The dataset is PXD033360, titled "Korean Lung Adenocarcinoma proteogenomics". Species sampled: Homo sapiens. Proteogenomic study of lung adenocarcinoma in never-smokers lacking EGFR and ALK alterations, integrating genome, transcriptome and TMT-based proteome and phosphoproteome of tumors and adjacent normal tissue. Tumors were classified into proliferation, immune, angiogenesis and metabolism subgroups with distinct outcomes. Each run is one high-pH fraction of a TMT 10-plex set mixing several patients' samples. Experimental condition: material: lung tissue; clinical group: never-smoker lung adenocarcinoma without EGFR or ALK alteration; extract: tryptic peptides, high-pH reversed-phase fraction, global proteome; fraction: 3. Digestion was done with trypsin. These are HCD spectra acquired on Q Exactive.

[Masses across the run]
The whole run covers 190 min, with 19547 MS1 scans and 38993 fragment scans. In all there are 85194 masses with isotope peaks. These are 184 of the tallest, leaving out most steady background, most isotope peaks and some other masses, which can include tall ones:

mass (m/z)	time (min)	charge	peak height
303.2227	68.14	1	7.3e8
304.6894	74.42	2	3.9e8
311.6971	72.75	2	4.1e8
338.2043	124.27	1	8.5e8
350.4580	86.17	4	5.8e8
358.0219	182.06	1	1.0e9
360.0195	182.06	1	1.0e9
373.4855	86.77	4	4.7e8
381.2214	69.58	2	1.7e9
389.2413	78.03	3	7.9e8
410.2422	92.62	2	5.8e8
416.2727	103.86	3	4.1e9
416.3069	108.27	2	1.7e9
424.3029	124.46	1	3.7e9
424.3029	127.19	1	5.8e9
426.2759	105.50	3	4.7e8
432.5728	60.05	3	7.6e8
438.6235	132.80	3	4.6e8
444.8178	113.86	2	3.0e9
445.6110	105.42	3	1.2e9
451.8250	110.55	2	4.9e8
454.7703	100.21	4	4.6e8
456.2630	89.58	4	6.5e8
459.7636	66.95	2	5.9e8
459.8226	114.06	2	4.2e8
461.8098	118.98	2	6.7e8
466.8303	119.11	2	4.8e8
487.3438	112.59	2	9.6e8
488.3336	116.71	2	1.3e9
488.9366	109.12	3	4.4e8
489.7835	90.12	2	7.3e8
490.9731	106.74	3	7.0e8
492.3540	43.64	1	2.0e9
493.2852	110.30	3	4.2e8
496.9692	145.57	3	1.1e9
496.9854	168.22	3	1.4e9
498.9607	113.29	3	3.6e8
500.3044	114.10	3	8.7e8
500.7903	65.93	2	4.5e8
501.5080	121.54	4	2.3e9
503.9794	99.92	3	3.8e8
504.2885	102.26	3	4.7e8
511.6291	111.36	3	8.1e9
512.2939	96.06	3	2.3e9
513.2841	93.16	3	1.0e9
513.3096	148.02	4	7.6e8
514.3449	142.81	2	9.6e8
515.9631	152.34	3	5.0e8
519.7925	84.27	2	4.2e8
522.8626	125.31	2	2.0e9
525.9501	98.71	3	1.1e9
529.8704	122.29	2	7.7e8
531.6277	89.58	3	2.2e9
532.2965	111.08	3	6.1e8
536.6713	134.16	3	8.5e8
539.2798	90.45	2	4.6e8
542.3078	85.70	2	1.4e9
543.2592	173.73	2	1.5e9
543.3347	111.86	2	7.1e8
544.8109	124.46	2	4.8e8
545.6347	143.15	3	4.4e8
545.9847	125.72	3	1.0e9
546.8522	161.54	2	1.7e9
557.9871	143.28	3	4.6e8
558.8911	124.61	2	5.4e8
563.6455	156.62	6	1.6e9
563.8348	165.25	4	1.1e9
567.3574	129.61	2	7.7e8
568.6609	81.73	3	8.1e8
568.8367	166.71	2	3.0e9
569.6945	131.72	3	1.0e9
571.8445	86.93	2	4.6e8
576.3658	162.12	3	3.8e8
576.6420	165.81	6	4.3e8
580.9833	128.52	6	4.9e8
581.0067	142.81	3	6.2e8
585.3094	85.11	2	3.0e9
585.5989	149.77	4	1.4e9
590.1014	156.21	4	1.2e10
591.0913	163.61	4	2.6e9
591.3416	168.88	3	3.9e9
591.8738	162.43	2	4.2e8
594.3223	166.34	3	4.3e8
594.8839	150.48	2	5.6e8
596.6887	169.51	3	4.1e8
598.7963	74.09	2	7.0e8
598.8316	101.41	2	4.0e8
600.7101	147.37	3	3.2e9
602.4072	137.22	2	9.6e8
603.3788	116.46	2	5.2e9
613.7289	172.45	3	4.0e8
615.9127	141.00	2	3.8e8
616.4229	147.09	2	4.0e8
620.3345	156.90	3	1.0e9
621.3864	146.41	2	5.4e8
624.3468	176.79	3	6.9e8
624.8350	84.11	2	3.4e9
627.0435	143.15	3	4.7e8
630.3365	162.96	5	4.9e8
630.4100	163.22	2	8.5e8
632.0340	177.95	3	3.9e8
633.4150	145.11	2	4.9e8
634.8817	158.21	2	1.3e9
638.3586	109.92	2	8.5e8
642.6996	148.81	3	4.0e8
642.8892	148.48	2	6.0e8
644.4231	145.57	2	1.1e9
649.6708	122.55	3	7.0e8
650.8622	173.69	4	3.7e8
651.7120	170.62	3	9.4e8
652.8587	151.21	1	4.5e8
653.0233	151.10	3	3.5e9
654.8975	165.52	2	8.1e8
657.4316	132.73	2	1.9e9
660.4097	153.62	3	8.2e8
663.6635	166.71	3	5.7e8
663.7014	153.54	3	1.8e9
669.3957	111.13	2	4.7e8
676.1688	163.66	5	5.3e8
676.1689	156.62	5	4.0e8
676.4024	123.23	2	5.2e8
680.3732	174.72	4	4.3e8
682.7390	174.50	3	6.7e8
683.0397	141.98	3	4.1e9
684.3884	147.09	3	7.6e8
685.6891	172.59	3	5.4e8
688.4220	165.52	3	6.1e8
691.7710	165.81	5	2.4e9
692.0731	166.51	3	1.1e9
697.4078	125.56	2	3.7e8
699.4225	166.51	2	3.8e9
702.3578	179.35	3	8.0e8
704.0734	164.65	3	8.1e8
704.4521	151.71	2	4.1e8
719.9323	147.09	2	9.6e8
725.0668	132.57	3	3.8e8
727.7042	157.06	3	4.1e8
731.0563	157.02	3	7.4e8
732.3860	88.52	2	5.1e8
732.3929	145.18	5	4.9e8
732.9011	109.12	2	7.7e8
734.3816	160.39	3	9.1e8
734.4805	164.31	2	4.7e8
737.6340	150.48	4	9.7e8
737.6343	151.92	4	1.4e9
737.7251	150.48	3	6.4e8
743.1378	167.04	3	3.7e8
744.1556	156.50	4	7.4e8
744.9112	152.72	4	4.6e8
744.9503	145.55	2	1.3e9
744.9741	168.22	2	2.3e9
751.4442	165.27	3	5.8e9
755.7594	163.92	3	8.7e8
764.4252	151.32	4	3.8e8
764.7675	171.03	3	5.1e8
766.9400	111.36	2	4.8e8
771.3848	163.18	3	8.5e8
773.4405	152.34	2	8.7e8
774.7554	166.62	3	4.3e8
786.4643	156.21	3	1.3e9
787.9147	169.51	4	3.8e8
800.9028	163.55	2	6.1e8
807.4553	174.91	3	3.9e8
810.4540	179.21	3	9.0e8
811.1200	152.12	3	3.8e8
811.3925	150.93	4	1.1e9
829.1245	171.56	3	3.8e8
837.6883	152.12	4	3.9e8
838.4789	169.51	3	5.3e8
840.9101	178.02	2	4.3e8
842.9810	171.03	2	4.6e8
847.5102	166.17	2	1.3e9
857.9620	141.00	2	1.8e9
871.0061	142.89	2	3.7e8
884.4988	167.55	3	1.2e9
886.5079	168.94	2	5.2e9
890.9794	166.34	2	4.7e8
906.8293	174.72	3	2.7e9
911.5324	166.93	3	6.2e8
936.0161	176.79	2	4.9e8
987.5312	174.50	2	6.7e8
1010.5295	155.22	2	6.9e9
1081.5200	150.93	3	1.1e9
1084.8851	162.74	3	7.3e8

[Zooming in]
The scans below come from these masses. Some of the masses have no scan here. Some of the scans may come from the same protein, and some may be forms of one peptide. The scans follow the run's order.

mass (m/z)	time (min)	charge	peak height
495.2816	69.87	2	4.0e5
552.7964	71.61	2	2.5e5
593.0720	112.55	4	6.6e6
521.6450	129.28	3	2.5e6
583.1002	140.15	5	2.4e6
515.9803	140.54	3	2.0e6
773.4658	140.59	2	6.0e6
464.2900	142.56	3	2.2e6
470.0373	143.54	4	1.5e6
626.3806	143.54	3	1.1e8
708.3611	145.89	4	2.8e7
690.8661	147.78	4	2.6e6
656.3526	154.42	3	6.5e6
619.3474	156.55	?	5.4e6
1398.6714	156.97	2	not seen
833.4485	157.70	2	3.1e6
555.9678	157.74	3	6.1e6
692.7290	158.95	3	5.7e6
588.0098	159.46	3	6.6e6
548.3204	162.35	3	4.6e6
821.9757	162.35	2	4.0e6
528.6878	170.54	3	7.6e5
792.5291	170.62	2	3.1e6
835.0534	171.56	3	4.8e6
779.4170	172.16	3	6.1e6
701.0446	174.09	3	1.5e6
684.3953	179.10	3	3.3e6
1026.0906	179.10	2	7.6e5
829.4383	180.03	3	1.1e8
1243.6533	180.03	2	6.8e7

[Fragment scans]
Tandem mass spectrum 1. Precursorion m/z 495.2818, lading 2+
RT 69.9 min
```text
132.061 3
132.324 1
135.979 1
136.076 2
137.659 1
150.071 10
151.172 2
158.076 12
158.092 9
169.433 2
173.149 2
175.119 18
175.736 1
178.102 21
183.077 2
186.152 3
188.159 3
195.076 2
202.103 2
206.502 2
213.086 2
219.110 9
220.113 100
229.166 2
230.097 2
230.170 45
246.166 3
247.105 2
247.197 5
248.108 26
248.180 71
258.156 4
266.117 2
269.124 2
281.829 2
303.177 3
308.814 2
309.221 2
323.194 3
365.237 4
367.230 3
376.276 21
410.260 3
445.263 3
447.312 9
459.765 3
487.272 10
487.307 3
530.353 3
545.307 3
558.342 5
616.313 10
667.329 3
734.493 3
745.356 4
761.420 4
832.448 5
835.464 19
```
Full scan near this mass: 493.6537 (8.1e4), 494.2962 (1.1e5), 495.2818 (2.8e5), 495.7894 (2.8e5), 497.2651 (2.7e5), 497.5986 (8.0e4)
Fragment ions: no assignments
Candidate peptides: no confident match

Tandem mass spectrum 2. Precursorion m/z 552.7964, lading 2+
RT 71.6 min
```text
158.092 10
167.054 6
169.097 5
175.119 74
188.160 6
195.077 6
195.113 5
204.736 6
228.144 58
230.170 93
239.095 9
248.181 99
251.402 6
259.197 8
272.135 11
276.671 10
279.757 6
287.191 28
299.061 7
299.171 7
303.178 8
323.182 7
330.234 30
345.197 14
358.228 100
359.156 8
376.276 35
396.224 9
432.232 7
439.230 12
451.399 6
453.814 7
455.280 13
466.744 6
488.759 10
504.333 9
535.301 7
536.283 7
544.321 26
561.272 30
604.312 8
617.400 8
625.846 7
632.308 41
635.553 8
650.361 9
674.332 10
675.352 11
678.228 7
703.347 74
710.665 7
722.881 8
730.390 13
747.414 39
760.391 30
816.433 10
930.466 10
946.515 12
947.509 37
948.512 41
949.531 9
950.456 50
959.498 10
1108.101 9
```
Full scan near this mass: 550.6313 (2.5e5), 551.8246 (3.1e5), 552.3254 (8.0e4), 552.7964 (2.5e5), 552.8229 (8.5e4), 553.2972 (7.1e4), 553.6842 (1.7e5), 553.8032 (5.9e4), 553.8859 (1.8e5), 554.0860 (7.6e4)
Fragment ions:
  158.092 y1-NH3+
  175.119 y1+
  230.170 tag ion
  272.135 y2-NH3+
  299.171 internal-AIN
  345.197 b1+
  359.156 internal-SEAA
  432.232 b2+
  544.321 y5+
  561.272 b3+
  604.312 a4+
  632.308 b4+
  675.352 a5+
  703.347 b5+
  760.391 y7+
  816.433 b6+
  930.466 b7+
Candidate peptides:
#1 [TMT6plex]-DSEAAINR: near certain
From: Ferritin heavy chain (FTH1, P02794) (or a close relative)

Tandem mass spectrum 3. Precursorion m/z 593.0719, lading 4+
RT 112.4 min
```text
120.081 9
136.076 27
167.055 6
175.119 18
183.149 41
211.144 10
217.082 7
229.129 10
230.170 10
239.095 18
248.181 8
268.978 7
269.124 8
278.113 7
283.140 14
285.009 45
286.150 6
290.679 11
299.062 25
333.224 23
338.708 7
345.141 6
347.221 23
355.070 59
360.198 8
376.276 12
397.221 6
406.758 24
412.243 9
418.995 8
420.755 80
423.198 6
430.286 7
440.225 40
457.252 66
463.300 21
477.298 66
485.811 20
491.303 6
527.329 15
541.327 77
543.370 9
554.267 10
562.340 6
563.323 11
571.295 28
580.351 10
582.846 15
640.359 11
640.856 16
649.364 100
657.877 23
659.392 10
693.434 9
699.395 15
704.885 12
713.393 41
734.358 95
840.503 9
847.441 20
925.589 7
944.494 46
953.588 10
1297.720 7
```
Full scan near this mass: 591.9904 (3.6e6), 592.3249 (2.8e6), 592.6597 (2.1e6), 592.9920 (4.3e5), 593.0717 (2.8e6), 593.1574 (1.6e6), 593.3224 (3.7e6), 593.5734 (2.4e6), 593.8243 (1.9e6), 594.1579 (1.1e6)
Fragment ions:
  120.081 imm(F)
  136.076 imm(Y)
  175.119 y1+
  183.149 internal-PI-CO
  211.144 internal-PI
  217.082 internal-TD
  229.129 y4++
  230.170 tag ion
  269.124 internal-NPG
  278.113 internal-YN
  283.140 internal-PGQ
  286.150 y5++
  290.679 b3++
  338.708 b4-NH3++
  345.141 internal-QTD
  347.221 b4++
  360.198 y3+
  412.243 b5-NH3++
  420.755 b5++
  440.225 y4-NH3+
  457.252 y4+
  477.298 b6++
  541.327 b7++
  554.267 y5-NH3+
  562.340 b3-H2O+
  563.323 b3-NH3+
  571.295 y5+
  580.351 b3+
  582.846 b8-H2O++
  640.359 b9-H2O++
  640.856 b9-NH3++
  649.364 b9++
  693.434 b4+
  704.885 b10-NH3++
  713.393 b10++
  734.358 y6+
  840.503 b5+
  847.441 y7+
  925.589 a6+
  944.494 y8+
  953.588 b6+
  1297.720 b9+
Candidate peptides:
#1 [TMT6plex]-RGHLFLQTDQPIYNPGQR: near certain
From: Complement C4-A (C4A, P0C0L4) (or a close relative)

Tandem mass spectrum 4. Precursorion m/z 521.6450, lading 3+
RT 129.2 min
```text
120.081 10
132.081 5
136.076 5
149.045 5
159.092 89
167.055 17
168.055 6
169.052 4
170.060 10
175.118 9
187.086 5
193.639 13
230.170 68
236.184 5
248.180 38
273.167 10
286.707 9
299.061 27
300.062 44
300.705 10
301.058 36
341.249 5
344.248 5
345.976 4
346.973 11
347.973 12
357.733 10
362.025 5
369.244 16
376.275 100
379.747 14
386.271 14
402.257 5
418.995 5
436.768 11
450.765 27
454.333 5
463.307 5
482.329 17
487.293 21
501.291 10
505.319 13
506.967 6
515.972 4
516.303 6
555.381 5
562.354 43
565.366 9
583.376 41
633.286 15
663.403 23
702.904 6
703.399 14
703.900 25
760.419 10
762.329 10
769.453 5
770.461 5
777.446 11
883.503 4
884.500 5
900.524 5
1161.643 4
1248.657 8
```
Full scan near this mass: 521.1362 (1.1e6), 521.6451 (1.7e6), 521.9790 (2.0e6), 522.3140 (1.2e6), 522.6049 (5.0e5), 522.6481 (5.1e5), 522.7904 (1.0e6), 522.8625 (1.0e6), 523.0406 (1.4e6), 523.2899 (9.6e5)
Fragment ions:
  159.092 imm(W)
  193.639 b1++
  230.170 tag ion
  273.167 y2-NH3++
  300.705 b3++
  376.275 y1+
  386.271 b1+
  450.765 b5++
  482.329 b2-NH3+
  501.291 b6++
  515.972 prec-NH3+++
  516.303 prec-NH3+++ M+1
  562.354 y2+
  583.376 b3-NH3+
  663.403 y3+
  760.419 y4-NH3+
  769.453 b4-NH3+
  777.446 y4+
  883.503 b5-NH3+
  900.524 b5+
Candidate peptides:
#1 [TMT6plex]-RITWNTWK[TMT6plex]: near certain
From: NIF3-like protein 1 (NIF3L1, Q9GZT8)

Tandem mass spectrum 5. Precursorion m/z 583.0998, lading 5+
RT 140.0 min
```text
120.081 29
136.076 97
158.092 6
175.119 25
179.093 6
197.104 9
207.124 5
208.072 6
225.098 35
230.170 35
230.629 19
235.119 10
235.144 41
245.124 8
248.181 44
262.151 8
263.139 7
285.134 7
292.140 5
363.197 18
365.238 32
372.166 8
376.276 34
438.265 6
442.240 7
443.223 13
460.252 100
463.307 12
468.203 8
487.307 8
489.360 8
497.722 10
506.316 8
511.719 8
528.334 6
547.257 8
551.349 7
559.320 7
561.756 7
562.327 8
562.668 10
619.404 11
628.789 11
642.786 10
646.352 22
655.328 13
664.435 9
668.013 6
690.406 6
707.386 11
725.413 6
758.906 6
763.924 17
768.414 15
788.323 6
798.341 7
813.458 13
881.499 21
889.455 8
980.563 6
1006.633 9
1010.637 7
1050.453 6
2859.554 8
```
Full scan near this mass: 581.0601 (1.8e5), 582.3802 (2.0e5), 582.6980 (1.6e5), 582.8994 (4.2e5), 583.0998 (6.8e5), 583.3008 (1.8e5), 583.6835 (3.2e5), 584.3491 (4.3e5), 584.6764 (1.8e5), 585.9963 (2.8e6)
Fragment ions:
  120.081 imm(F)
  136.076 imm(Y)
  158.092 y1-NH3+
  175.119 y1+
  197.104 internal-SH-CO
  207.124 internal-PH-CO
  225.098 internal-SH
  230.170 tag ion
  230.629 y4++
  235.119 internal-PH
  245.124 y2-NH3+
  262.151 y2+
  285.134 internal-HF
  292.140 internal-GPH
  363.197 y3+
  365.238 a1+
  372.166 internal-SHF
  442.240 y4-H2O+
  443.223 y4-NH3+
  460.252 y4+
  559.320 y5+
  646.352 y6+
  668.013 b15+++
Candidate peptides:
#1 [TMT6plex]-YVSHFETEGPHVLLYFDSVPTSR as its M+2 isotope: very likely
From: Complement C4-A (C4A, P0C0L4) (or a close relative)

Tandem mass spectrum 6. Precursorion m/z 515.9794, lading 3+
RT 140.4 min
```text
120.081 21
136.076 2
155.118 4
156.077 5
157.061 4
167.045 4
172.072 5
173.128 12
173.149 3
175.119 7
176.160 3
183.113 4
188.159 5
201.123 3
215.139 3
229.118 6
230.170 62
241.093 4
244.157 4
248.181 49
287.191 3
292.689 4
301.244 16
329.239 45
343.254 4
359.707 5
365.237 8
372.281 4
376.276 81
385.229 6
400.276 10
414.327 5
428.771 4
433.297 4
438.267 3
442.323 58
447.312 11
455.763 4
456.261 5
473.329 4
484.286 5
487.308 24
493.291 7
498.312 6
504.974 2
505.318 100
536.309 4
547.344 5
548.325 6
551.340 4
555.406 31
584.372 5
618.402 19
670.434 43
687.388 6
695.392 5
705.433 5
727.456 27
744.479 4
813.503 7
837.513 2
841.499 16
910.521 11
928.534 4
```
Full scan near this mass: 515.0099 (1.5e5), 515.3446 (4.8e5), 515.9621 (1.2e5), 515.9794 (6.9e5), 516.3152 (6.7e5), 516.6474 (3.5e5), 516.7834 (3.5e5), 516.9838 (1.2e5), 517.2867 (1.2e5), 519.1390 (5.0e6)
Fragment ions:
  172.072 internal-GN
  173.128 internal-SL-CO
  183.113 internal-SL-H2O
  201.123 internal-SL
  229.118 internal-LD
  230.170 tag ion
  244.157 y2-H2O++
  301.244 a1+
  329.239 b1+
  376.276 y1+
  414.327 a2+
  442.323 b2+
  487.308 y2-H2O+
  505.318 y2+
  555.406 b3+
  618.402 y3+
  670.434 b4+
  705.433 y4+
  727.456 b5+
  813.503 a6+
  841.499 b6+
  910.521 b7-H2O+
  928.534 b7+
Candidate peptides:
#1 [TMT6plex]-VILDGNSLEK[TMT6plex]: near certain
From: Prostaglandin reductase 2 (PTGR2, Q8N8N7)

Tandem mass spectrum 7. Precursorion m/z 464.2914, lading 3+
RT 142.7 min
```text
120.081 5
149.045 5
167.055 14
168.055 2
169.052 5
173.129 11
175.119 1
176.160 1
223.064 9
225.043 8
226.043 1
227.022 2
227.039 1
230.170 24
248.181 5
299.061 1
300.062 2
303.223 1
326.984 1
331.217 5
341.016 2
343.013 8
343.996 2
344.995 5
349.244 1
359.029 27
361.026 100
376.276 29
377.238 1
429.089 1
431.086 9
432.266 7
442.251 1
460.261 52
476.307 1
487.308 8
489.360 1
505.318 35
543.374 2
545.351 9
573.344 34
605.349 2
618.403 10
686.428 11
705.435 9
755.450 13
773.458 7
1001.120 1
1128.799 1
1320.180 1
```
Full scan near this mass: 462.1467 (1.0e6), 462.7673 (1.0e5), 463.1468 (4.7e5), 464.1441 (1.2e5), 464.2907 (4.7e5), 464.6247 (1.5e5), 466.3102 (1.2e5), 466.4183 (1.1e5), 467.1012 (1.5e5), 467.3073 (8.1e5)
Fragment ions:
  230.170 tag ion
  303.223 a1+
  331.217 b1+
  376.276 y1+
  432.266 a2+
  442.251 b2-H2O+
  460.261 b2+
  487.308 y2-H2O+
  505.318 y2+
  545.351 a3+
  573.344 b3+
  618.403 y3+
  686.428 b4+
  705.435 y4+
  755.450 b5-H2O+
  773.458 b5+
Candidate peptides:
#1 [TMT6plex]-TEILSLEK[TMT6plex]: near certain
From: NIF3-like protein 1 (NIF3L1, Q9GZT8)

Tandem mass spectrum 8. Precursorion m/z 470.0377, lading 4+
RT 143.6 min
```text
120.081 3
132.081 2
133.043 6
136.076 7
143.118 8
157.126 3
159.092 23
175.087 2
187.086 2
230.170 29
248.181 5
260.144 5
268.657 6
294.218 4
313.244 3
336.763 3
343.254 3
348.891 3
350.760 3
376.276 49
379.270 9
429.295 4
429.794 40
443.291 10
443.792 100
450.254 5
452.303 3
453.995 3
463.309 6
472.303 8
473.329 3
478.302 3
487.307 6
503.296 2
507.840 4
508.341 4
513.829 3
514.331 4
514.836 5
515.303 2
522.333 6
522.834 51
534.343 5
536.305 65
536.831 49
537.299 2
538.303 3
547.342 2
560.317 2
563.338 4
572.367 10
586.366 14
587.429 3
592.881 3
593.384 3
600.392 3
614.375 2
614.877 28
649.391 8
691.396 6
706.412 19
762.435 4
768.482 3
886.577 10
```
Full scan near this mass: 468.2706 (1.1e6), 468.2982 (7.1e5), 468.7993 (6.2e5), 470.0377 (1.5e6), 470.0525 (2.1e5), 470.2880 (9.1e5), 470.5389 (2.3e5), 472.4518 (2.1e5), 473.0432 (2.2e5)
Fragment ions:
  133.043 imm(C(cam))
  159.092 imm(W)
  230.170 tag ion
  260.144 y2-NH3++
  268.657 y2++
  294.218 b1++
  350.760 b2++
  376.276 y1+
  379.270 b3++
  443.792 b4++
  536.305 y2+
  536.831 b5++
  586.366 b6++
  587.429 b1+
  614.877 b7++
  649.391 y3+
  706.412 y4+
  886.577 b4+
Candidate peptides:
#1 [TMT6plex]-K[TMT6plex]LGEWVGLC[Carbamidomethyl]K[TMT6plex]: near certain
From: Small ribosomal subunit protein eS12 (RPS12, P25398)

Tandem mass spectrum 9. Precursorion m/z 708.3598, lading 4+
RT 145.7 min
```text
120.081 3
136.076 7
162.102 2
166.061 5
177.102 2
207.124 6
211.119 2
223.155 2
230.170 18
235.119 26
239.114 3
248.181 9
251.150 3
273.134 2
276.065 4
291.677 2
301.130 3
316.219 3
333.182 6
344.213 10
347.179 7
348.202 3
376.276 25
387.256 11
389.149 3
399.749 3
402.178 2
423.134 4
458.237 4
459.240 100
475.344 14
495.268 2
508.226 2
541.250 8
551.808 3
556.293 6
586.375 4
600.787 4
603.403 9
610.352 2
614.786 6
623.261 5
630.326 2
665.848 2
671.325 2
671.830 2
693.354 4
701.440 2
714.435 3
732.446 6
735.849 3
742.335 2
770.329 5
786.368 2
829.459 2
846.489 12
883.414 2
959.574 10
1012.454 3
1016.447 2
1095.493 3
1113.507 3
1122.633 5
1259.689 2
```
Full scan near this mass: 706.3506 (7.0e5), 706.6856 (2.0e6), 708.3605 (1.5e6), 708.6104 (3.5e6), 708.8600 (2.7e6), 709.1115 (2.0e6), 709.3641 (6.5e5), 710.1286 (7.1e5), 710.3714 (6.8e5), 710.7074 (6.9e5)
Fragment ions:
  120.081 imm(F)
  136.076 imm(Y)
  207.124 internal-PH-CO
  211.119 internal-TH-CO
  223.155 internal-HL-CO
  230.170 tag ion
  235.119 internal-PH
  239.114 internal-TH
  251.150 internal-HL
  273.134 internal-HY-CO
  276.065 internal-C[Carbamidomethyl]D
  301.130 internal-HY
  316.219 a1+
  344.213 b1+
  347.179 b4++
  348.202 internal-PHL
  376.276 y1+
  389.149 internal-LC[Carbamidomethyl]D
  402.178 internal-THY
  423.134 internal-C[Carbamidomethyl]DF
  459.240 b2+
  475.344 y2+
  541.250 b7++
  556.293 b3+
  586.375 y3-NH3+
  603.403 y3+
  614.786 b8++
  623.261 internal-PHLC[Carbamidomethyl]D
  671.325 b9++
  671.830 b9++ M+1
  693.354 b4+
  714.435 y4-H2O+
  732.446 y4+
  735.849 b10++
  770.329 internal-PHLC[Carbamidomethyl]DF
  786.368 b11++
  829.459 y5-NH3+
  846.489 y5+
  959.574 y6+
  1122.633 y7+
  1259.689 y8+
Candidate peptides:
#1 [TMT6plex]-NDPHLC[Carbamidomethyl]DFIETHYLNEQVK[TMT6plex]: near certain
From: Ferritin heavy chain (FTH1, P02794)

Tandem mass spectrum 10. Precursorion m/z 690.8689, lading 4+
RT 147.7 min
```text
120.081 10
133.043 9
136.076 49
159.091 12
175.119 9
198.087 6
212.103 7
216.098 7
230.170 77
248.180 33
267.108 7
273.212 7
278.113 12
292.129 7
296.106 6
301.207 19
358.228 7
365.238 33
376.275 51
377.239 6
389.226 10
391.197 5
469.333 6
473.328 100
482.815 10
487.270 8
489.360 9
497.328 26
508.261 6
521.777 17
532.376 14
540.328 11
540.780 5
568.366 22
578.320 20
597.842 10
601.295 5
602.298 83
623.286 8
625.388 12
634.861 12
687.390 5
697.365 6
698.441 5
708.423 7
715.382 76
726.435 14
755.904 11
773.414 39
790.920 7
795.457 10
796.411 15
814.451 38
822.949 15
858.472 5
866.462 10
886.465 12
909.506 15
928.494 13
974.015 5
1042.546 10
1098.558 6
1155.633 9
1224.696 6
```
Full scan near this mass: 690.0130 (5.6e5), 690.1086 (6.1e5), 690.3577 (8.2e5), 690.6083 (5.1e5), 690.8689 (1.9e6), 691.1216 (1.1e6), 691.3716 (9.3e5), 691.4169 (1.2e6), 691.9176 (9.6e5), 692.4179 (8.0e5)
Fragment ions:
  136.076 imm(Y)
  198.087 internal-NT-H2O
  216.098 internal-NT
  230.170 tag ion
  267.108 internal-HE
  278.113 internal-YN
  358.228 b1+
  376.275 y1+
  391.197 internal-YNI
  487.270 b2+
  521.777 y6++
  532.376 y2+
  578.320 y7++
  602.298 b3+
  634.861 y8++
  687.390 a4+
  697.365 b4-H2O+
  715.382 b4+
  773.414 y10++
  814.451 b5+
  822.949 y11++
  866.462 y12++
  928.494 b6+
  974.015 y14++
  1042.546 y6+
  1098.558 b8-H2O+
  1155.633 y7+
Candidate peptides:
#1 [TMT6plex]-QEDLVNTSVYNILHEEDRK[TMT6plex]: near certain
From: Nuclear receptor coactivator 3 (NCOA3, Q9Y6Q9)

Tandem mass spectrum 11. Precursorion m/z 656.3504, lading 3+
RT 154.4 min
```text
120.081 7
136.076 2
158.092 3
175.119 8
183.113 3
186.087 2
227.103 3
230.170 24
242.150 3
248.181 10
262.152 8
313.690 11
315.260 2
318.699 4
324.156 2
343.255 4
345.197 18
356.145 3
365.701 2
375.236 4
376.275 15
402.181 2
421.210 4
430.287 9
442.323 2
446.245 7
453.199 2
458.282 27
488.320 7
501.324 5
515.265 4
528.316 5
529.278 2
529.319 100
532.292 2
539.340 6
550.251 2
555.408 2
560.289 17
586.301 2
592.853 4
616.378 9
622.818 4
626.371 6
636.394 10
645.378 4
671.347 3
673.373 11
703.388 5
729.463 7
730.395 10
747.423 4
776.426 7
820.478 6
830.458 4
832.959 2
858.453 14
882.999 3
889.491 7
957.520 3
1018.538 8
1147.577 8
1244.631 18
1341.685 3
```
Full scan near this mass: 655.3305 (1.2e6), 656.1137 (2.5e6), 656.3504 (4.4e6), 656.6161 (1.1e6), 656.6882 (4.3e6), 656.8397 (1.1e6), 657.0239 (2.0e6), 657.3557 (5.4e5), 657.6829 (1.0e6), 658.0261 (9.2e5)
Fragment ions:
  158.092 y1-NH3+
  175.119 y1+
  227.103 internal-PE
  230.170 tag ion
  242.150 internal-LQ
  262.152 y2+
  324.156 internal-PPE
  345.197 b1+
  356.145 internal-PEE
  375.236 y3+
  402.181 internal-C[Carbamidomethyl]LQ
  421.210 internal-PPPE
  430.287 a2+
  453.199 internal-PPEE
  458.282 b2+
  488.320 y4+
  501.324 a3+
  515.265 internal-C[Carbamidomethyl]LQL
  529.319 b3+
  550.251 internal-PPPEE
  616.378 y5+
  622.818 y10++
  626.371 b4+
  671.347 y11++
  729.463 y6+
  820.478 b6+
  889.491 y7+
  1018.538 y8+
  1147.577 y9+
  1244.631 y10+
  1341.685 y11+
Candidate peptides:
#1 [TMT6plex]-DIAPPPEEC[Carbamidomethyl]LQLLSR: very likely
From: Nuclear pore complex protein Nup88 (NUP88, Q99567)

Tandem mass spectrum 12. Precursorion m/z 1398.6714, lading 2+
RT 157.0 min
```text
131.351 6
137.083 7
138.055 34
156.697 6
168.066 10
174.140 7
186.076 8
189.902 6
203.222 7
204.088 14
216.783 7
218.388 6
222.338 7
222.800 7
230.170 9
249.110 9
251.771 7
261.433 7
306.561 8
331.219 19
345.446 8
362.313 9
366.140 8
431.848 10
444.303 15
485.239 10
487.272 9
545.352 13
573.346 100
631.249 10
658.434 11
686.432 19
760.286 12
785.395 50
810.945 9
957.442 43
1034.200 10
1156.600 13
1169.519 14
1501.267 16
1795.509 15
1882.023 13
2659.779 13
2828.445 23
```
Fragment ions:
  230.170 tag ion
  331.219 b1+
  444.303 b2+
  545.352 a3+
  573.346 b3+
  658.434 a4+
  686.432 b4+
  785.395 y6+
  957.442 y8+
  1156.600 b9+
  1169.519 y10+
Candidate peptides:
#1 [TMT6plex]-TLEIPGNSDPNM[Oxidation]IPDGDFNSYVR: very likely
From: Complement C4-A (C4A, P0C0L4) (or a close relative)

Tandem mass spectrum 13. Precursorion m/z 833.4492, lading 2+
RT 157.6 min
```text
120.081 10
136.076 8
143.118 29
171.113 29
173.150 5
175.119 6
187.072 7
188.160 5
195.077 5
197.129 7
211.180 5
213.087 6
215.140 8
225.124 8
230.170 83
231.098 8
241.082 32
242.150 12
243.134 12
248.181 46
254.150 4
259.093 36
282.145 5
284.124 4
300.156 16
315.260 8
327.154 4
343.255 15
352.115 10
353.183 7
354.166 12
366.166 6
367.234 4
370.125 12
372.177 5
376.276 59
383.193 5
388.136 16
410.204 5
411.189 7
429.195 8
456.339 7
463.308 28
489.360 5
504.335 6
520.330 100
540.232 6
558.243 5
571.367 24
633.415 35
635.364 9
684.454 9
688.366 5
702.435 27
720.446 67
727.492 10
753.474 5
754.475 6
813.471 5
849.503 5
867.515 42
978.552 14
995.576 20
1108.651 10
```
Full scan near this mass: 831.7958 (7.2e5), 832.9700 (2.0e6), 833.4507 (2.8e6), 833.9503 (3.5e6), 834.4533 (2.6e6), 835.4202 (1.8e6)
Fragment ions:
  120.081 imm(F)
  143.118 a2+
  171.113 b2+
  215.140 internal-LE-CO
  225.124 internal-LE-H2O
  230.170 tag ion
  231.098 internal-EE-CO
  241.082 internal-EE-H2O
  242.150 internal-LQ
  243.134 internal-LE
  259.093 internal-EE
  282.145 b3-H2O+
  300.156 b3+
  354.166 internal-LEE-H2O
  370.125 internal-EEE-H2O
  372.177 internal-LEE
  376.276 y1+
  388.136 internal-EEE
  411.189 b4-H2O+
  429.195 b4+
  463.308 y2+
  520.330 y3+
  540.232 b5-H2O+
  558.243 b5+
  633.415 y4+
  702.435 y5-H2O+
  720.446 y5+
  849.503 y6-H2O+
  867.515 y6+
  978.552 y7-NH3+
  995.576 y7+
  1108.651 y8+
Candidate peptides:
#1 GLEEELQFSLGSK[TMT6plex]: near certain
From: Complement C4-A (C4A, P0C0L4) (or a close relative)

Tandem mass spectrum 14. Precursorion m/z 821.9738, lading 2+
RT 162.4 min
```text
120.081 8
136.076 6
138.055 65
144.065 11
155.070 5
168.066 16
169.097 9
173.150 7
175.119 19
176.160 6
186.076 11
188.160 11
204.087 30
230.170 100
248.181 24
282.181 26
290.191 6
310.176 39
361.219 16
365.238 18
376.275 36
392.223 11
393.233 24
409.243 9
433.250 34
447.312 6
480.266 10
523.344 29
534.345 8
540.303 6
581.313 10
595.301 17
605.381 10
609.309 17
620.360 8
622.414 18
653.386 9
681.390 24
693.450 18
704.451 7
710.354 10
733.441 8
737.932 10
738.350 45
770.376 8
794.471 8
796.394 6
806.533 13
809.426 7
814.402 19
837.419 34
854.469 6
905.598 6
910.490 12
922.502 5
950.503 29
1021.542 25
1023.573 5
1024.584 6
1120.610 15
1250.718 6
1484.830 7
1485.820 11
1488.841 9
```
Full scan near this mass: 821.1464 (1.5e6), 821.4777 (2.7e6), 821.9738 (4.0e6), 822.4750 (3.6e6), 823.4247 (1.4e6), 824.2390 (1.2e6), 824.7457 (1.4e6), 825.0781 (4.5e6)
Fragment ions:
  120.081 imm(F)
  136.076 imm(Y)
  230.170 tag ion
  365.238 a1+
  376.275 y1+
  393.233 b1+
  480.266 b2+
  523.344 y2+
  581.313 a3+
  605.381 y3-NH3+
  609.309 b3+
  622.414 y3+
  693.450 y4+
  710.354 a4+
  738.350 b4+
  806.533 y5+
  809.426 a5+
  837.419 b5+
  905.598 y6+
  950.503 b6+
  1021.542 b7+
  1120.610 b8+
  1250.718 y9+
Candidate peptides:
#1 [TMT6plex]-YSEEVLAVFK[TMT6plex]: near certain
From: THO complex subunit 1 (THOC1, Q96FV9)

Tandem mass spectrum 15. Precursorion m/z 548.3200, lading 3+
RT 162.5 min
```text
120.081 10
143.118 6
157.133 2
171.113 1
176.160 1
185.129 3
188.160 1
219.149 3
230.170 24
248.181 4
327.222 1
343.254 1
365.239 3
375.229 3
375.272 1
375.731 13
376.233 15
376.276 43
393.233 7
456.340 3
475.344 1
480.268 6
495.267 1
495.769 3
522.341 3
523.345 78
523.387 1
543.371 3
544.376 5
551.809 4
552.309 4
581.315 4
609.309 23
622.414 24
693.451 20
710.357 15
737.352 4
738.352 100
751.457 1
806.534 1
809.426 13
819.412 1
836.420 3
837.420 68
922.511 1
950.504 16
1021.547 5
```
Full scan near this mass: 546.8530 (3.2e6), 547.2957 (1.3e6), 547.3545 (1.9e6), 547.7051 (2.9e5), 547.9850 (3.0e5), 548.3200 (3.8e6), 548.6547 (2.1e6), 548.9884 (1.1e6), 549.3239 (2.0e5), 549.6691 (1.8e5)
The same neutral mass as scan 14, in a different charge state and at about the same time. Shared peaks include scan 14's b5+, b6+, b7+, y1+, y2+, y3+, y4+ and y5+.
Fragment ions:
  120.081 imm(F)
  143.118 internal-AV-CO
  157.133 internal-LA-CO
  171.113 internal-AV
  185.129 internal-LA
  230.170 tag ion
  365.239 a1+
  376.276 y1+
  393.233 b1+
  480.268 b2+
  523.345 y2+
  581.315 a3+
  609.309 b3+
  622.414 y3+
  693.451 y4+
  710.357 a4+
  738.352 b4+
  806.534 y5+
  809.426 a5+
  819.412 b5-H2O+
  837.420 b5+
  922.511 a6+
  950.504 b6+
  1021.547 b7+
Candidate peptides:
#1 [TMT6plex]-YSEEVLAVFK[TMT6plex]: near certain
From: THO complex subunit 1 (THOC1, Q96FV9)

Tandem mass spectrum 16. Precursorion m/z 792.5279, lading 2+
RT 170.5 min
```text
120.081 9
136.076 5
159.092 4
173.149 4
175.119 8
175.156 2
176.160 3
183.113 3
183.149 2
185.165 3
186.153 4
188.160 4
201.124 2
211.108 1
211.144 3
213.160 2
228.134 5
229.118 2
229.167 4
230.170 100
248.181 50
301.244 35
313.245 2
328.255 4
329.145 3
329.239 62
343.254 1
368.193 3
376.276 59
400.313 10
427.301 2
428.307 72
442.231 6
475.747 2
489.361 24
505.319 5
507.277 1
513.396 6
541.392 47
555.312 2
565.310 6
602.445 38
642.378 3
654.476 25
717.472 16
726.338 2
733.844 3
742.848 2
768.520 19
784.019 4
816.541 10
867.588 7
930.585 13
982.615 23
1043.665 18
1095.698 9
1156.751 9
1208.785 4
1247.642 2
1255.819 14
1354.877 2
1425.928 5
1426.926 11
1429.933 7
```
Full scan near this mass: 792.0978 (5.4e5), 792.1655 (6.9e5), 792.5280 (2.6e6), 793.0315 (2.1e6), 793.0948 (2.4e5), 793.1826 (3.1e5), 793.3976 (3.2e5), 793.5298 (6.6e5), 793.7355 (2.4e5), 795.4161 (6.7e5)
Fragment ions:
  185.165 internal-VI-CO
  201.124 internal-DL-CO
  213.160 internal-VI
  228.134 internal-LN
  229.118 internal-DL
  230.170 tag ion
  301.244 a1+
  329.145 internal-NVD
  329.239 b1+
  376.276 y1+
  400.313 a2+
  428.307 b2+
  442.231 internal-LNVD
  489.361 y2+
  513.396 a3+
  541.392 b3+
  602.445 y3+
  654.476 b4+
  717.472 y4+
  768.520 b5+
  784.019 prec-NH3++
  816.541 y5+
  867.588 b6+
  930.585 y6+
  982.615 b7+
  1043.665 y7+
  1095.698 b8+
  1156.751 y8+
  1208.785 b9+
  1255.819 y9+
Candidate peptides:
#1 [TMT6plex]-VVILNVDLLK[TMT6plex]: near certain
From: Protein RRP5 homolog (PDCD11, Q14690)

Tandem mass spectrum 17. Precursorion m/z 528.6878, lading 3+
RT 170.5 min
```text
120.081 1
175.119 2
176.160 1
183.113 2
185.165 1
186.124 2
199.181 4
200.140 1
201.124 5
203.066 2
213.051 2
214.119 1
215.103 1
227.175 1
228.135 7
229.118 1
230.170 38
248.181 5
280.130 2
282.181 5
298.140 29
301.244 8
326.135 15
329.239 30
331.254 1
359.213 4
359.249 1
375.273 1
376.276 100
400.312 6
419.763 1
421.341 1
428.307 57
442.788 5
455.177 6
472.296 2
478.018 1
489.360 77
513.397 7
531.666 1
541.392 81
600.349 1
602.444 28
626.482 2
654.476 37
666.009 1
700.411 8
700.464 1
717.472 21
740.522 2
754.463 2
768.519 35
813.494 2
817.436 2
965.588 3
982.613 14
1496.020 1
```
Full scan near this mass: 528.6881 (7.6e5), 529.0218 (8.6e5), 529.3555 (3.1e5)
Same neutral mass as scan 16, in a different charge state and at about the same time. The peaks in common include scan 16's b3+, b4+, b5+, b7+, y1+, y2+, y3+ and y4+.
Fragment ions:
  186.124 internal-NV-CO
  199.181 internal-IL-CO
  200.140 internal-LN-CO
  201.124 internal-DL-CO
  214.119 internal-NV
  215.103 internal-VD
  227.175 internal-IL
  228.135 internal-LN
  229.118 internal-DL
  230.170 tag ion
  301.244 a1+
  329.239 b1+
  359.249 y1-NH3+
  376.276 y1+
  400.312 a2+
  428.307 b2+
  489.360 y2+
  513.397 a3+
  541.392 b3+
  602.444 y3+
  626.482 a4+
  654.476 b4+
  717.472 y4+
  740.522 a5+
  768.519 b5+
  965.588 b7-NH3+
  982.613 b7+
Candidate peptides:
#1 [TMT6plex]-VVILNVDLLK[TMT6plex]: near certain
From: Protein RRP5 homolog (PDCD11, Q14690)

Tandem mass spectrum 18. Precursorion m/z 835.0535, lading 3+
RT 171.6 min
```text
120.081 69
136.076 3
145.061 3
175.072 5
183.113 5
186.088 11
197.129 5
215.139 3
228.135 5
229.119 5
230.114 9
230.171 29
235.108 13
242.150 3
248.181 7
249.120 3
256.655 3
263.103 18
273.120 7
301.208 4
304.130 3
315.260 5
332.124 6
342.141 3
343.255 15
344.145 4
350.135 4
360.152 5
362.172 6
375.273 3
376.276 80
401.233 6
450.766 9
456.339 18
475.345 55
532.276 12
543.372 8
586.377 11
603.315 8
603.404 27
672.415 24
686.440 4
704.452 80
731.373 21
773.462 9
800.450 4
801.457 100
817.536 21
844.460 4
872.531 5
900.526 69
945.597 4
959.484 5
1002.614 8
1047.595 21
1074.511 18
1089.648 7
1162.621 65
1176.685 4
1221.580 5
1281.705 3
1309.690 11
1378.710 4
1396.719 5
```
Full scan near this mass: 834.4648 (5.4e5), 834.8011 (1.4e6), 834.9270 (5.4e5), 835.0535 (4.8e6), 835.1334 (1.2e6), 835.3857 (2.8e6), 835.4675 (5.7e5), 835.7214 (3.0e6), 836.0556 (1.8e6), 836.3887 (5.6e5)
Fragment ions:
  120.081 imm(F)
  136.076 imm(Y)
  228.135 y2-H2O+
  229.119 y2-NH3+
  230.171 tag ion
  301.208 b1+
  532.276 b3+
  603.315 b4+
  731.373 b5+
  844.460 b6+
  959.484 b7+
  1074.511 b8+
  1221.580 b9+
Candidate peptides:
#1 [TMT6plex]-AAC[Carbamidomethyl]AQLN[Deamidated]DFLQEYGTQGC[Carbamidomethyl]QV: very likely
From: Complement C4-A (C4A, P0C0L4) (or a close relative)

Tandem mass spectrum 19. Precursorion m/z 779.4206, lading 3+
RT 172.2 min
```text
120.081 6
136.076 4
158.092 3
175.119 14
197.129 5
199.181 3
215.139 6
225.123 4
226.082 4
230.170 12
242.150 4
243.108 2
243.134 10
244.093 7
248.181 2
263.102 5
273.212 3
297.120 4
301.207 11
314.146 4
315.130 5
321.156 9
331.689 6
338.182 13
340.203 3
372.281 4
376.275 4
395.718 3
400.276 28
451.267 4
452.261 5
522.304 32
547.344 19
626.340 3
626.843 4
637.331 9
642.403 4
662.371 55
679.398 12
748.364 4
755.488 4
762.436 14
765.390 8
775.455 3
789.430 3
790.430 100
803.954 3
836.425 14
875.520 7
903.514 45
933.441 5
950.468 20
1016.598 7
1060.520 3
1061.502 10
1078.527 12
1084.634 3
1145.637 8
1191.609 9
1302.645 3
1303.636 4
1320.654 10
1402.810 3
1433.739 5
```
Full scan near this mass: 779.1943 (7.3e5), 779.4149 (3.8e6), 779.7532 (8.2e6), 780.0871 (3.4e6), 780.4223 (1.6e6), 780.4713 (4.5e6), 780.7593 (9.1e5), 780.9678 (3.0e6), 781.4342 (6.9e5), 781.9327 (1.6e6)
Fragment ions:
  120.081 imm(F)
  136.076 imm(Y)
  158.092 y1-NH3+
  175.119 y1+
  215.139 internal-IE-CO
  225.123 internal-IE-H2O
  230.170 tag ion
  242.150 internal-QI
  243.108 internal-QN
  243.134 internal-IE
  244.093 internal-DQ
  263.102 internal-FD
  273.212 a1+
  301.207 b1+
  314.146 internal-QNA
  315.130 internal-AQD
  321.156 y2-NH3+
  338.182 y2+
  372.281 a2+
  400.276 b2+
  451.267 y3+
  522.304 y4+
  547.344 b3+
  637.331 y5+
  662.371 b4+
  748.364 y6-NH3+
  762.436 a5+
  765.390 y6+
  790.430 b5+
  836.425 y7+
  875.520 a6+
  903.514 b6+
  933.441 y8-NH3+
  950.468 y8+
  1016.598 b7+
  1060.520 y9-H2O+
  1061.502 y9-NH3+
  1078.527 y9+
  1145.637 b8+
  1191.609 y10+
  1302.645 y11-H2O+
  1303.636 y11-NH3+
  1320.654 y11+
  1433.739 y12+
Candidate peptides:
#1 [TMT6plex]-AVFDQIIELQNAQDAIYR: near certain
From: Gamma-tubulin complex component 3 (TUBGCP3, Q96CW5)

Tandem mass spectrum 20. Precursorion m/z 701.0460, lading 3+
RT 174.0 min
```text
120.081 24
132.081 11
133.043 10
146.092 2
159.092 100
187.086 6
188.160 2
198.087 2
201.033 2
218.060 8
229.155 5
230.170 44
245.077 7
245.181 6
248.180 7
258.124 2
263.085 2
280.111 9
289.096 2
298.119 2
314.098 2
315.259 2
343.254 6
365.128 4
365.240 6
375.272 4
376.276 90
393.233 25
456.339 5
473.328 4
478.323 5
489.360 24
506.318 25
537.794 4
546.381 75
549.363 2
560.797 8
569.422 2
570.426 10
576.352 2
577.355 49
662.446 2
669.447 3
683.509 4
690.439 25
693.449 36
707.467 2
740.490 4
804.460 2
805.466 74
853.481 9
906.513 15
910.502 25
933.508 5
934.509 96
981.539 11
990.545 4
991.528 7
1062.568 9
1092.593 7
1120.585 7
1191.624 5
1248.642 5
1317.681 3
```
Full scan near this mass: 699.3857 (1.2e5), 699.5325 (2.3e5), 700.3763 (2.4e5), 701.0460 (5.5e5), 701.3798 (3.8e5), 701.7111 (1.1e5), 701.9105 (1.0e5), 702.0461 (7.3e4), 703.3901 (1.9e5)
Fragment ions:
  120.081 imm(F)
  133.043 imm(C(cam))
  159.092 imm(W)
  218.060 internal-GC[Carbamidomethyl]
  230.170 tag ion
  245.077 internal-DE
  245.181 y2++
  258.124 internal-WA
  289.096 internal-AGC[Carbamidomethyl]
  365.128 internal-GC[Carbamidomethyl]F
  365.240 a1+
  376.276 y1+
  393.233 b1+
  478.323 a2+
  489.360 y2+
  506.318 b2+
  546.381 y3+
  549.363 a3+
  577.355 b3+
  662.446 a4+
  690.439 b4+
  693.449 y4+
  805.466 b5+
  853.481 y5+
  906.513 a6+
  910.502 y6+
  934.509 b6+
  981.539 y7+
  1092.593 a7+
  1120.585 b7+
  1191.624 b8+
  1248.642 b9+
Candidate peptides:
#1 [TMT6plex]-YIALDEWAGC[Carbamidomethyl]FGIK[TMT6plex]: near certain
From: SPARC (SPARC, P09486)

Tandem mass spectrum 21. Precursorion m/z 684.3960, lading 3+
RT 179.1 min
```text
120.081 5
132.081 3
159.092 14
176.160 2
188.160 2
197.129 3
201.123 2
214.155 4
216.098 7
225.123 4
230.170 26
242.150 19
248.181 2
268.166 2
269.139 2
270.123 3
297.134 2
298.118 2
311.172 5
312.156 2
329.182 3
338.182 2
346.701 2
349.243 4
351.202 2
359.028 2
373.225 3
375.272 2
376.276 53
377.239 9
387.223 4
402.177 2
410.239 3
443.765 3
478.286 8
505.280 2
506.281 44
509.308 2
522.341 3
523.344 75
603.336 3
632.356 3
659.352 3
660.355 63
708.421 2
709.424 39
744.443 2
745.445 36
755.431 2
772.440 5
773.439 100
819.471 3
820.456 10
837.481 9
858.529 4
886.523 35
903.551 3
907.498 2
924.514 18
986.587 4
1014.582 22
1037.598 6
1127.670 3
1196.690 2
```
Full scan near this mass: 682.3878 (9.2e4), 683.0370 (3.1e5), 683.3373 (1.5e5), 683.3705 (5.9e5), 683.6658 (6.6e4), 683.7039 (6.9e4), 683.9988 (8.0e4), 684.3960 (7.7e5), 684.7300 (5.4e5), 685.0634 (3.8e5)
Fragment ions:
  120.081 imm(F)
  159.092 imm(W)
  201.123 internal-LS
  214.155 internal-LQ-CO
  216.098 internal-SQ
  230.170 tag ion
  242.150 internal-LQ
  268.166 internal-PGI
  311.172 internal-QLS-H2O
  329.182 internal-QLS
  346.701 y3-NH3++
  349.243 a1+
  376.276 y1+
  377.239 b1+
  402.177 internal-SQW
  478.286 a2+
  506.281 b2+
  509.308 internal-PGILQ
  523.344 y2+
  603.336 b3+
  632.356 a4+
  660.355 b4+
  709.424 y3+
  745.445 a5+
  755.431 b5-H2O+
  773.439 b5+
  819.471 y4-H2O+
  820.456 y4-NH3+
  837.481 y4+
  858.529 a6+
  886.523 b6+
  924.514 y5+
  986.587 a7+
  1014.582 b7+
  1037.598 y6+
  1127.670 b8+
  1196.690 b9-H2O+
Candidate peptides:
#1 [TMT6plex]-FEPGILQLSQWFK[TMT6plex]: near certain
From: Prostaglandin reductase 2 (PTGR2, Q8N8N7)

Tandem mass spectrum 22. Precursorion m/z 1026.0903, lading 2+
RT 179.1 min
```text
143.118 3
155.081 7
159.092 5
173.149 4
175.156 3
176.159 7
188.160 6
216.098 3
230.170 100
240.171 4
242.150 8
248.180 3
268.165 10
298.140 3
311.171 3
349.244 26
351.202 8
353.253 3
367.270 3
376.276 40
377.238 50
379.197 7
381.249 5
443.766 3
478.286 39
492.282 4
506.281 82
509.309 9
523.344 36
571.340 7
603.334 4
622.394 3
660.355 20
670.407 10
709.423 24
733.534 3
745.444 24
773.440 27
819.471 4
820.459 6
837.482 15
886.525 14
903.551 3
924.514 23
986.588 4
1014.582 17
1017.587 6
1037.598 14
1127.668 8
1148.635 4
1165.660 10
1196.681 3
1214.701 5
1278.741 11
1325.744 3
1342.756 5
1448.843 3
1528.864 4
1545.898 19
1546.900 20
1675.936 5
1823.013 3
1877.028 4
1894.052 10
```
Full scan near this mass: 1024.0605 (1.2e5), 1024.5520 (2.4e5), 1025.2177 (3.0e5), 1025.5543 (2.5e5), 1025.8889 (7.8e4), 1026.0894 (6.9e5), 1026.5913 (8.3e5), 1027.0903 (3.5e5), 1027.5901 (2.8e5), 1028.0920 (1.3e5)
Same neutral mass as scan 21, in a different charge state and at about the same time. Recurring here: that scan's b7+, b8+, y1+, y2+, y3+, y4+, y5+ and y6+.
Fragment ions:
  155.081 internal-PG
  159.092 imm(W)
  216.098 internal-SQ
  230.170 tag ion
  242.150 internal-LQ
  268.165 internal-PGI
  349.244 a1+
  376.276 y1+
  377.238 b1+
  381.249 internal-PGIL
  478.286 a2+
  506.281 b2+
  509.309 internal-PGILQ
  523.344 y2+
  603.334 b3+
  622.394 internal-PGILQL
  660.355 b4+
  709.423 y3+
  745.444 a5+
  773.440 b5+
  819.471 y4-H2O+
  820.459 y4-NH3+
  837.482 y4+
  886.525 b6+
  924.514 y5+
  986.588 a7+
  1014.582 b7+
  1037.598 y6+
  1127.668 b8+
  1148.635 y7-NH3+
  1165.660 y7+
  1196.681 b9-H2O+
  1214.701 b9+
  1278.741 y8+
  1342.756 b10+
  1448.843 y10+
  1545.898 y11+
  1546.900 y11+ M+1
Candidate peptides:
#1 [TMT6plex]-FEPGILQLSQWFK[TMT6plex]: near certain
From: Prostaglandin reductase 2 (PTGR2, Q8N8N7)

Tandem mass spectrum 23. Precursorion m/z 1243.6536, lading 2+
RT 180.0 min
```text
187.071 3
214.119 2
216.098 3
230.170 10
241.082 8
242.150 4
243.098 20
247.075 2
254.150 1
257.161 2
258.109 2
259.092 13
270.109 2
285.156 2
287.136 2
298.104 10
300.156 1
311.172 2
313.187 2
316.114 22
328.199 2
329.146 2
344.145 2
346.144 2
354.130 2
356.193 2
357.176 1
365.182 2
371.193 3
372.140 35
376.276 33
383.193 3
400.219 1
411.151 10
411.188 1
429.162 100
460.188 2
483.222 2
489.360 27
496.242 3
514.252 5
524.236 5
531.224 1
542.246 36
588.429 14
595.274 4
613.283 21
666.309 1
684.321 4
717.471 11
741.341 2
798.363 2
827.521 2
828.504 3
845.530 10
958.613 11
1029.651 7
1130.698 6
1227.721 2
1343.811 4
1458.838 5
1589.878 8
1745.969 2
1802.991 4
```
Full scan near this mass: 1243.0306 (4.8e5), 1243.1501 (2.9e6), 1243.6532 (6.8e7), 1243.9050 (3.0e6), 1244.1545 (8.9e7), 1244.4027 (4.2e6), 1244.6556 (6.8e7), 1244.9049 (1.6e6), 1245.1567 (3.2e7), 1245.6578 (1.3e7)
Fragment ions:
  187.071 internal-EG
  214.119 internal-VN
  216.098 internal-NT
  230.170 tag ion
  241.082 internal-EE-H2O
  242.150 internal-LQ
  243.098 b2+
  247.075 internal-MD
  258.109 internal-QE
  259.092 internal-EE
  285.156 internal-AGGV
  287.136 internal-NTA
  298.104 internal-EEG-H2O
  300.156 internal-EGI
  313.187 internal-ALQ
  316.114 internal-EEG
  329.146 internal-DVN
  344.145 a3+
  346.144 internal-VMD
  354.130 b3-H2O+
  357.176 internal-QEV
  371.193 internal-LQE
  372.140 b3+
  376.276 y1+
  400.219 internal-NTAL
  411.151 b4-H2O+
  429.162 b4+
  460.188 internal-MDVN
  489.360 y2+
  514.252 a5+
  524.236 b5-H2O+
  542.246 b5+
  588.429 y3+
  595.274 b6-H2O+
  613.283 b6+
  666.309 b7-H2O+
  684.321 b7+
  717.471 y4+
  741.341 b8+
  798.363 b9+
  827.521 y5-H2O+
  828.504 y5-NH3+
  845.530 y5+
  958.613 y6+
  1029.651 y7+
  1130.698 y8+
  1227.721 y9-NH3+
  1343.811 y10+
  1458.838 y11+
  1589.878 y12+
  1745.969 y14+
  1802.991 y15+
Candidate peptides:
#1 [Acetyl]-AEEGIAAGGVMDVNTALQEVLK[TMT6plex]: near certain
From: Small ribosomal subunit protein eS12 (RPS12, P25398)

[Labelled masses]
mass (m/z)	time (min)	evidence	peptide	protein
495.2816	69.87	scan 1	unassigned	-
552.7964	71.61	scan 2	[TMT6plex]-DSEAAINR	FTH1 (or a close relative)
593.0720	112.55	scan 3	[TMT6plex]-RGHLFLQTDQPIYNPGQR	C4A (or a close relative)
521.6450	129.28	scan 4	[TMT6plex]-RITWNTWK[TMT6plex]	NIF3L1
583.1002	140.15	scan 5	[TMT6plex]-YVSHFETEGPHVLLYFDSVPTSR as its M+2 isotope	C4A (or a close relative)
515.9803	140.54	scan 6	[TMT6plex]-VILDGNSLEK[TMT6plex]	PTGR2
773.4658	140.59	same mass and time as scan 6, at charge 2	[TMT6plex]-VILDGNSLEK[TMT6plex]	PTGR2
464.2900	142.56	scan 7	[TMT6plex]-TEILSLEK[TMT6plex]	NIF3L1
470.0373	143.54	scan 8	[TMT6plex]-K[TMT6plex]LGEWVGLC[Carbamidomethyl]K[TMT6plex]	RPS12
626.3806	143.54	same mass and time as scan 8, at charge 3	[TMT6plex]-K[TMT6plex]LGEWVGLC[Carbamidomethyl]K[TMT6plex]	RPS12
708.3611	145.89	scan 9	[TMT6plex]-NDPHLC[Carbamidomethyl]DFIETHYLNEQVK[TMT6plex]	FTH1
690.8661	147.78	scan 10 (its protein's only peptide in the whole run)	[TMT6plex]-QEDLVNTSVYNILHEEDRK[TMT6plex]	NCOA3 (rests on one peptide)
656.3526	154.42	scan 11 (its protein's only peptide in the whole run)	[TMT6plex]-DIAPPPEEC[Carbamidomethyl]LQLLSR	NUP88 (rests on one peptide)
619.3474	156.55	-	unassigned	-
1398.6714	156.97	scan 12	[TMT6plex]-TLEIPGNSDPNM[Oxidation]IPDGDFNSYVR	C4A (or a close relative)
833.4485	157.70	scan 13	GLEEELQFSLGSK[TMT6plex]	C4A (or a close relative)
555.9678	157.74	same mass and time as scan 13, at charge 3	GLEEELQFSLGSK[TMT6plex]	C4A (or a close relative)
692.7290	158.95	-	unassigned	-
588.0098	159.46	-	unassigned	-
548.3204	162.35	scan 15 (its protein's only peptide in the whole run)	[TMT6plex]-YSEEVLAVFK[TMT6plex]	THOC1 (rests on one peptide)
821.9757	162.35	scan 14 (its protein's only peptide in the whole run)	[TMT6plex]-YSEEVLAVFK[TMT6plex]	THOC1 (rests on one peptide)
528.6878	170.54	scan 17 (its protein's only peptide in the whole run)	[TMT6plex]-VVILNVDLLK[TMT6plex]	PDCD11 (rests on one peptide)
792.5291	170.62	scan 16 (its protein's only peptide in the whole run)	[TMT6plex]-VVILNVDLLK[TMT6plex]	PDCD11 (rests on one peptide)
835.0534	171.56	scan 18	[TMT6plex]-AAC[Carbamidomethyl]AQLN[Deamidated]DFLQEYGTQGC[Carbamidomethyl]QV	C4A (or a close relative)
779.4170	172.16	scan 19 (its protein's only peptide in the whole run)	[TMT6plex]-AVFDQIIELQNAQDAIYR	TUBGCP3 (rests on one peptide)
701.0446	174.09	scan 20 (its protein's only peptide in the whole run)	[TMT6plex]-YIALDEWAGC[Carbamidomethyl]FGIK[TMT6plex]	SPARC (rests on one peptide)
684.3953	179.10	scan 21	[TMT6plex]-FEPGILQLSQWFK[TMT6plex]	PTGR2
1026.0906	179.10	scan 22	[TMT6plex]-FEPGILQLSQWFK[TMT6plex]	PTGR2
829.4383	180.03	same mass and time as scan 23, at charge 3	[Acetyl]-AEEGIAAGGVMDVNTALQEVLK[TMT6plex]	RPS12
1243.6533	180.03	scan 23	[Acetyl]-AEEGIAAGGVMDVNTALQEVLK[TMT6plex]	RPS12

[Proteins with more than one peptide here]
- Scans 2 and 9: 2 peptides of Ferritin heavy chain (FTH1, P02794). These scans cover residues 16-23 and 126-144 of its 183 residues. 1 of the peptides could also come from a close relative.
- Scans 3, 5, 12, 13 and 18: 5 peptides of Complement C4-A (C4A, P0C0L4). These scans cover residues 138-155, 957-979, 1353-1365, 1511-1533 and 1725-1744 of its 1744 residues. Each could also come from a close relative.
- Scans 4 and 7: 2 peptides of NIF3-like protein 1 (NIF3L1, Q9GZT8). These scans cover residues 102-109 and 235-242 of its 377 residues.
- Scans 6, 21 and 22: 2 peptides of Prostaglandin reductase 2 (PTGR2, Q8N8N7). These scans cover residues 107-116 and 296-308 of its 351 residues.
- Scans 8 and 23: 2 peptides of Small ribosomal subunit protein eS12 (RPS12, P25398). These scans cover residues 2-23 and 84-93 of its 132 residues.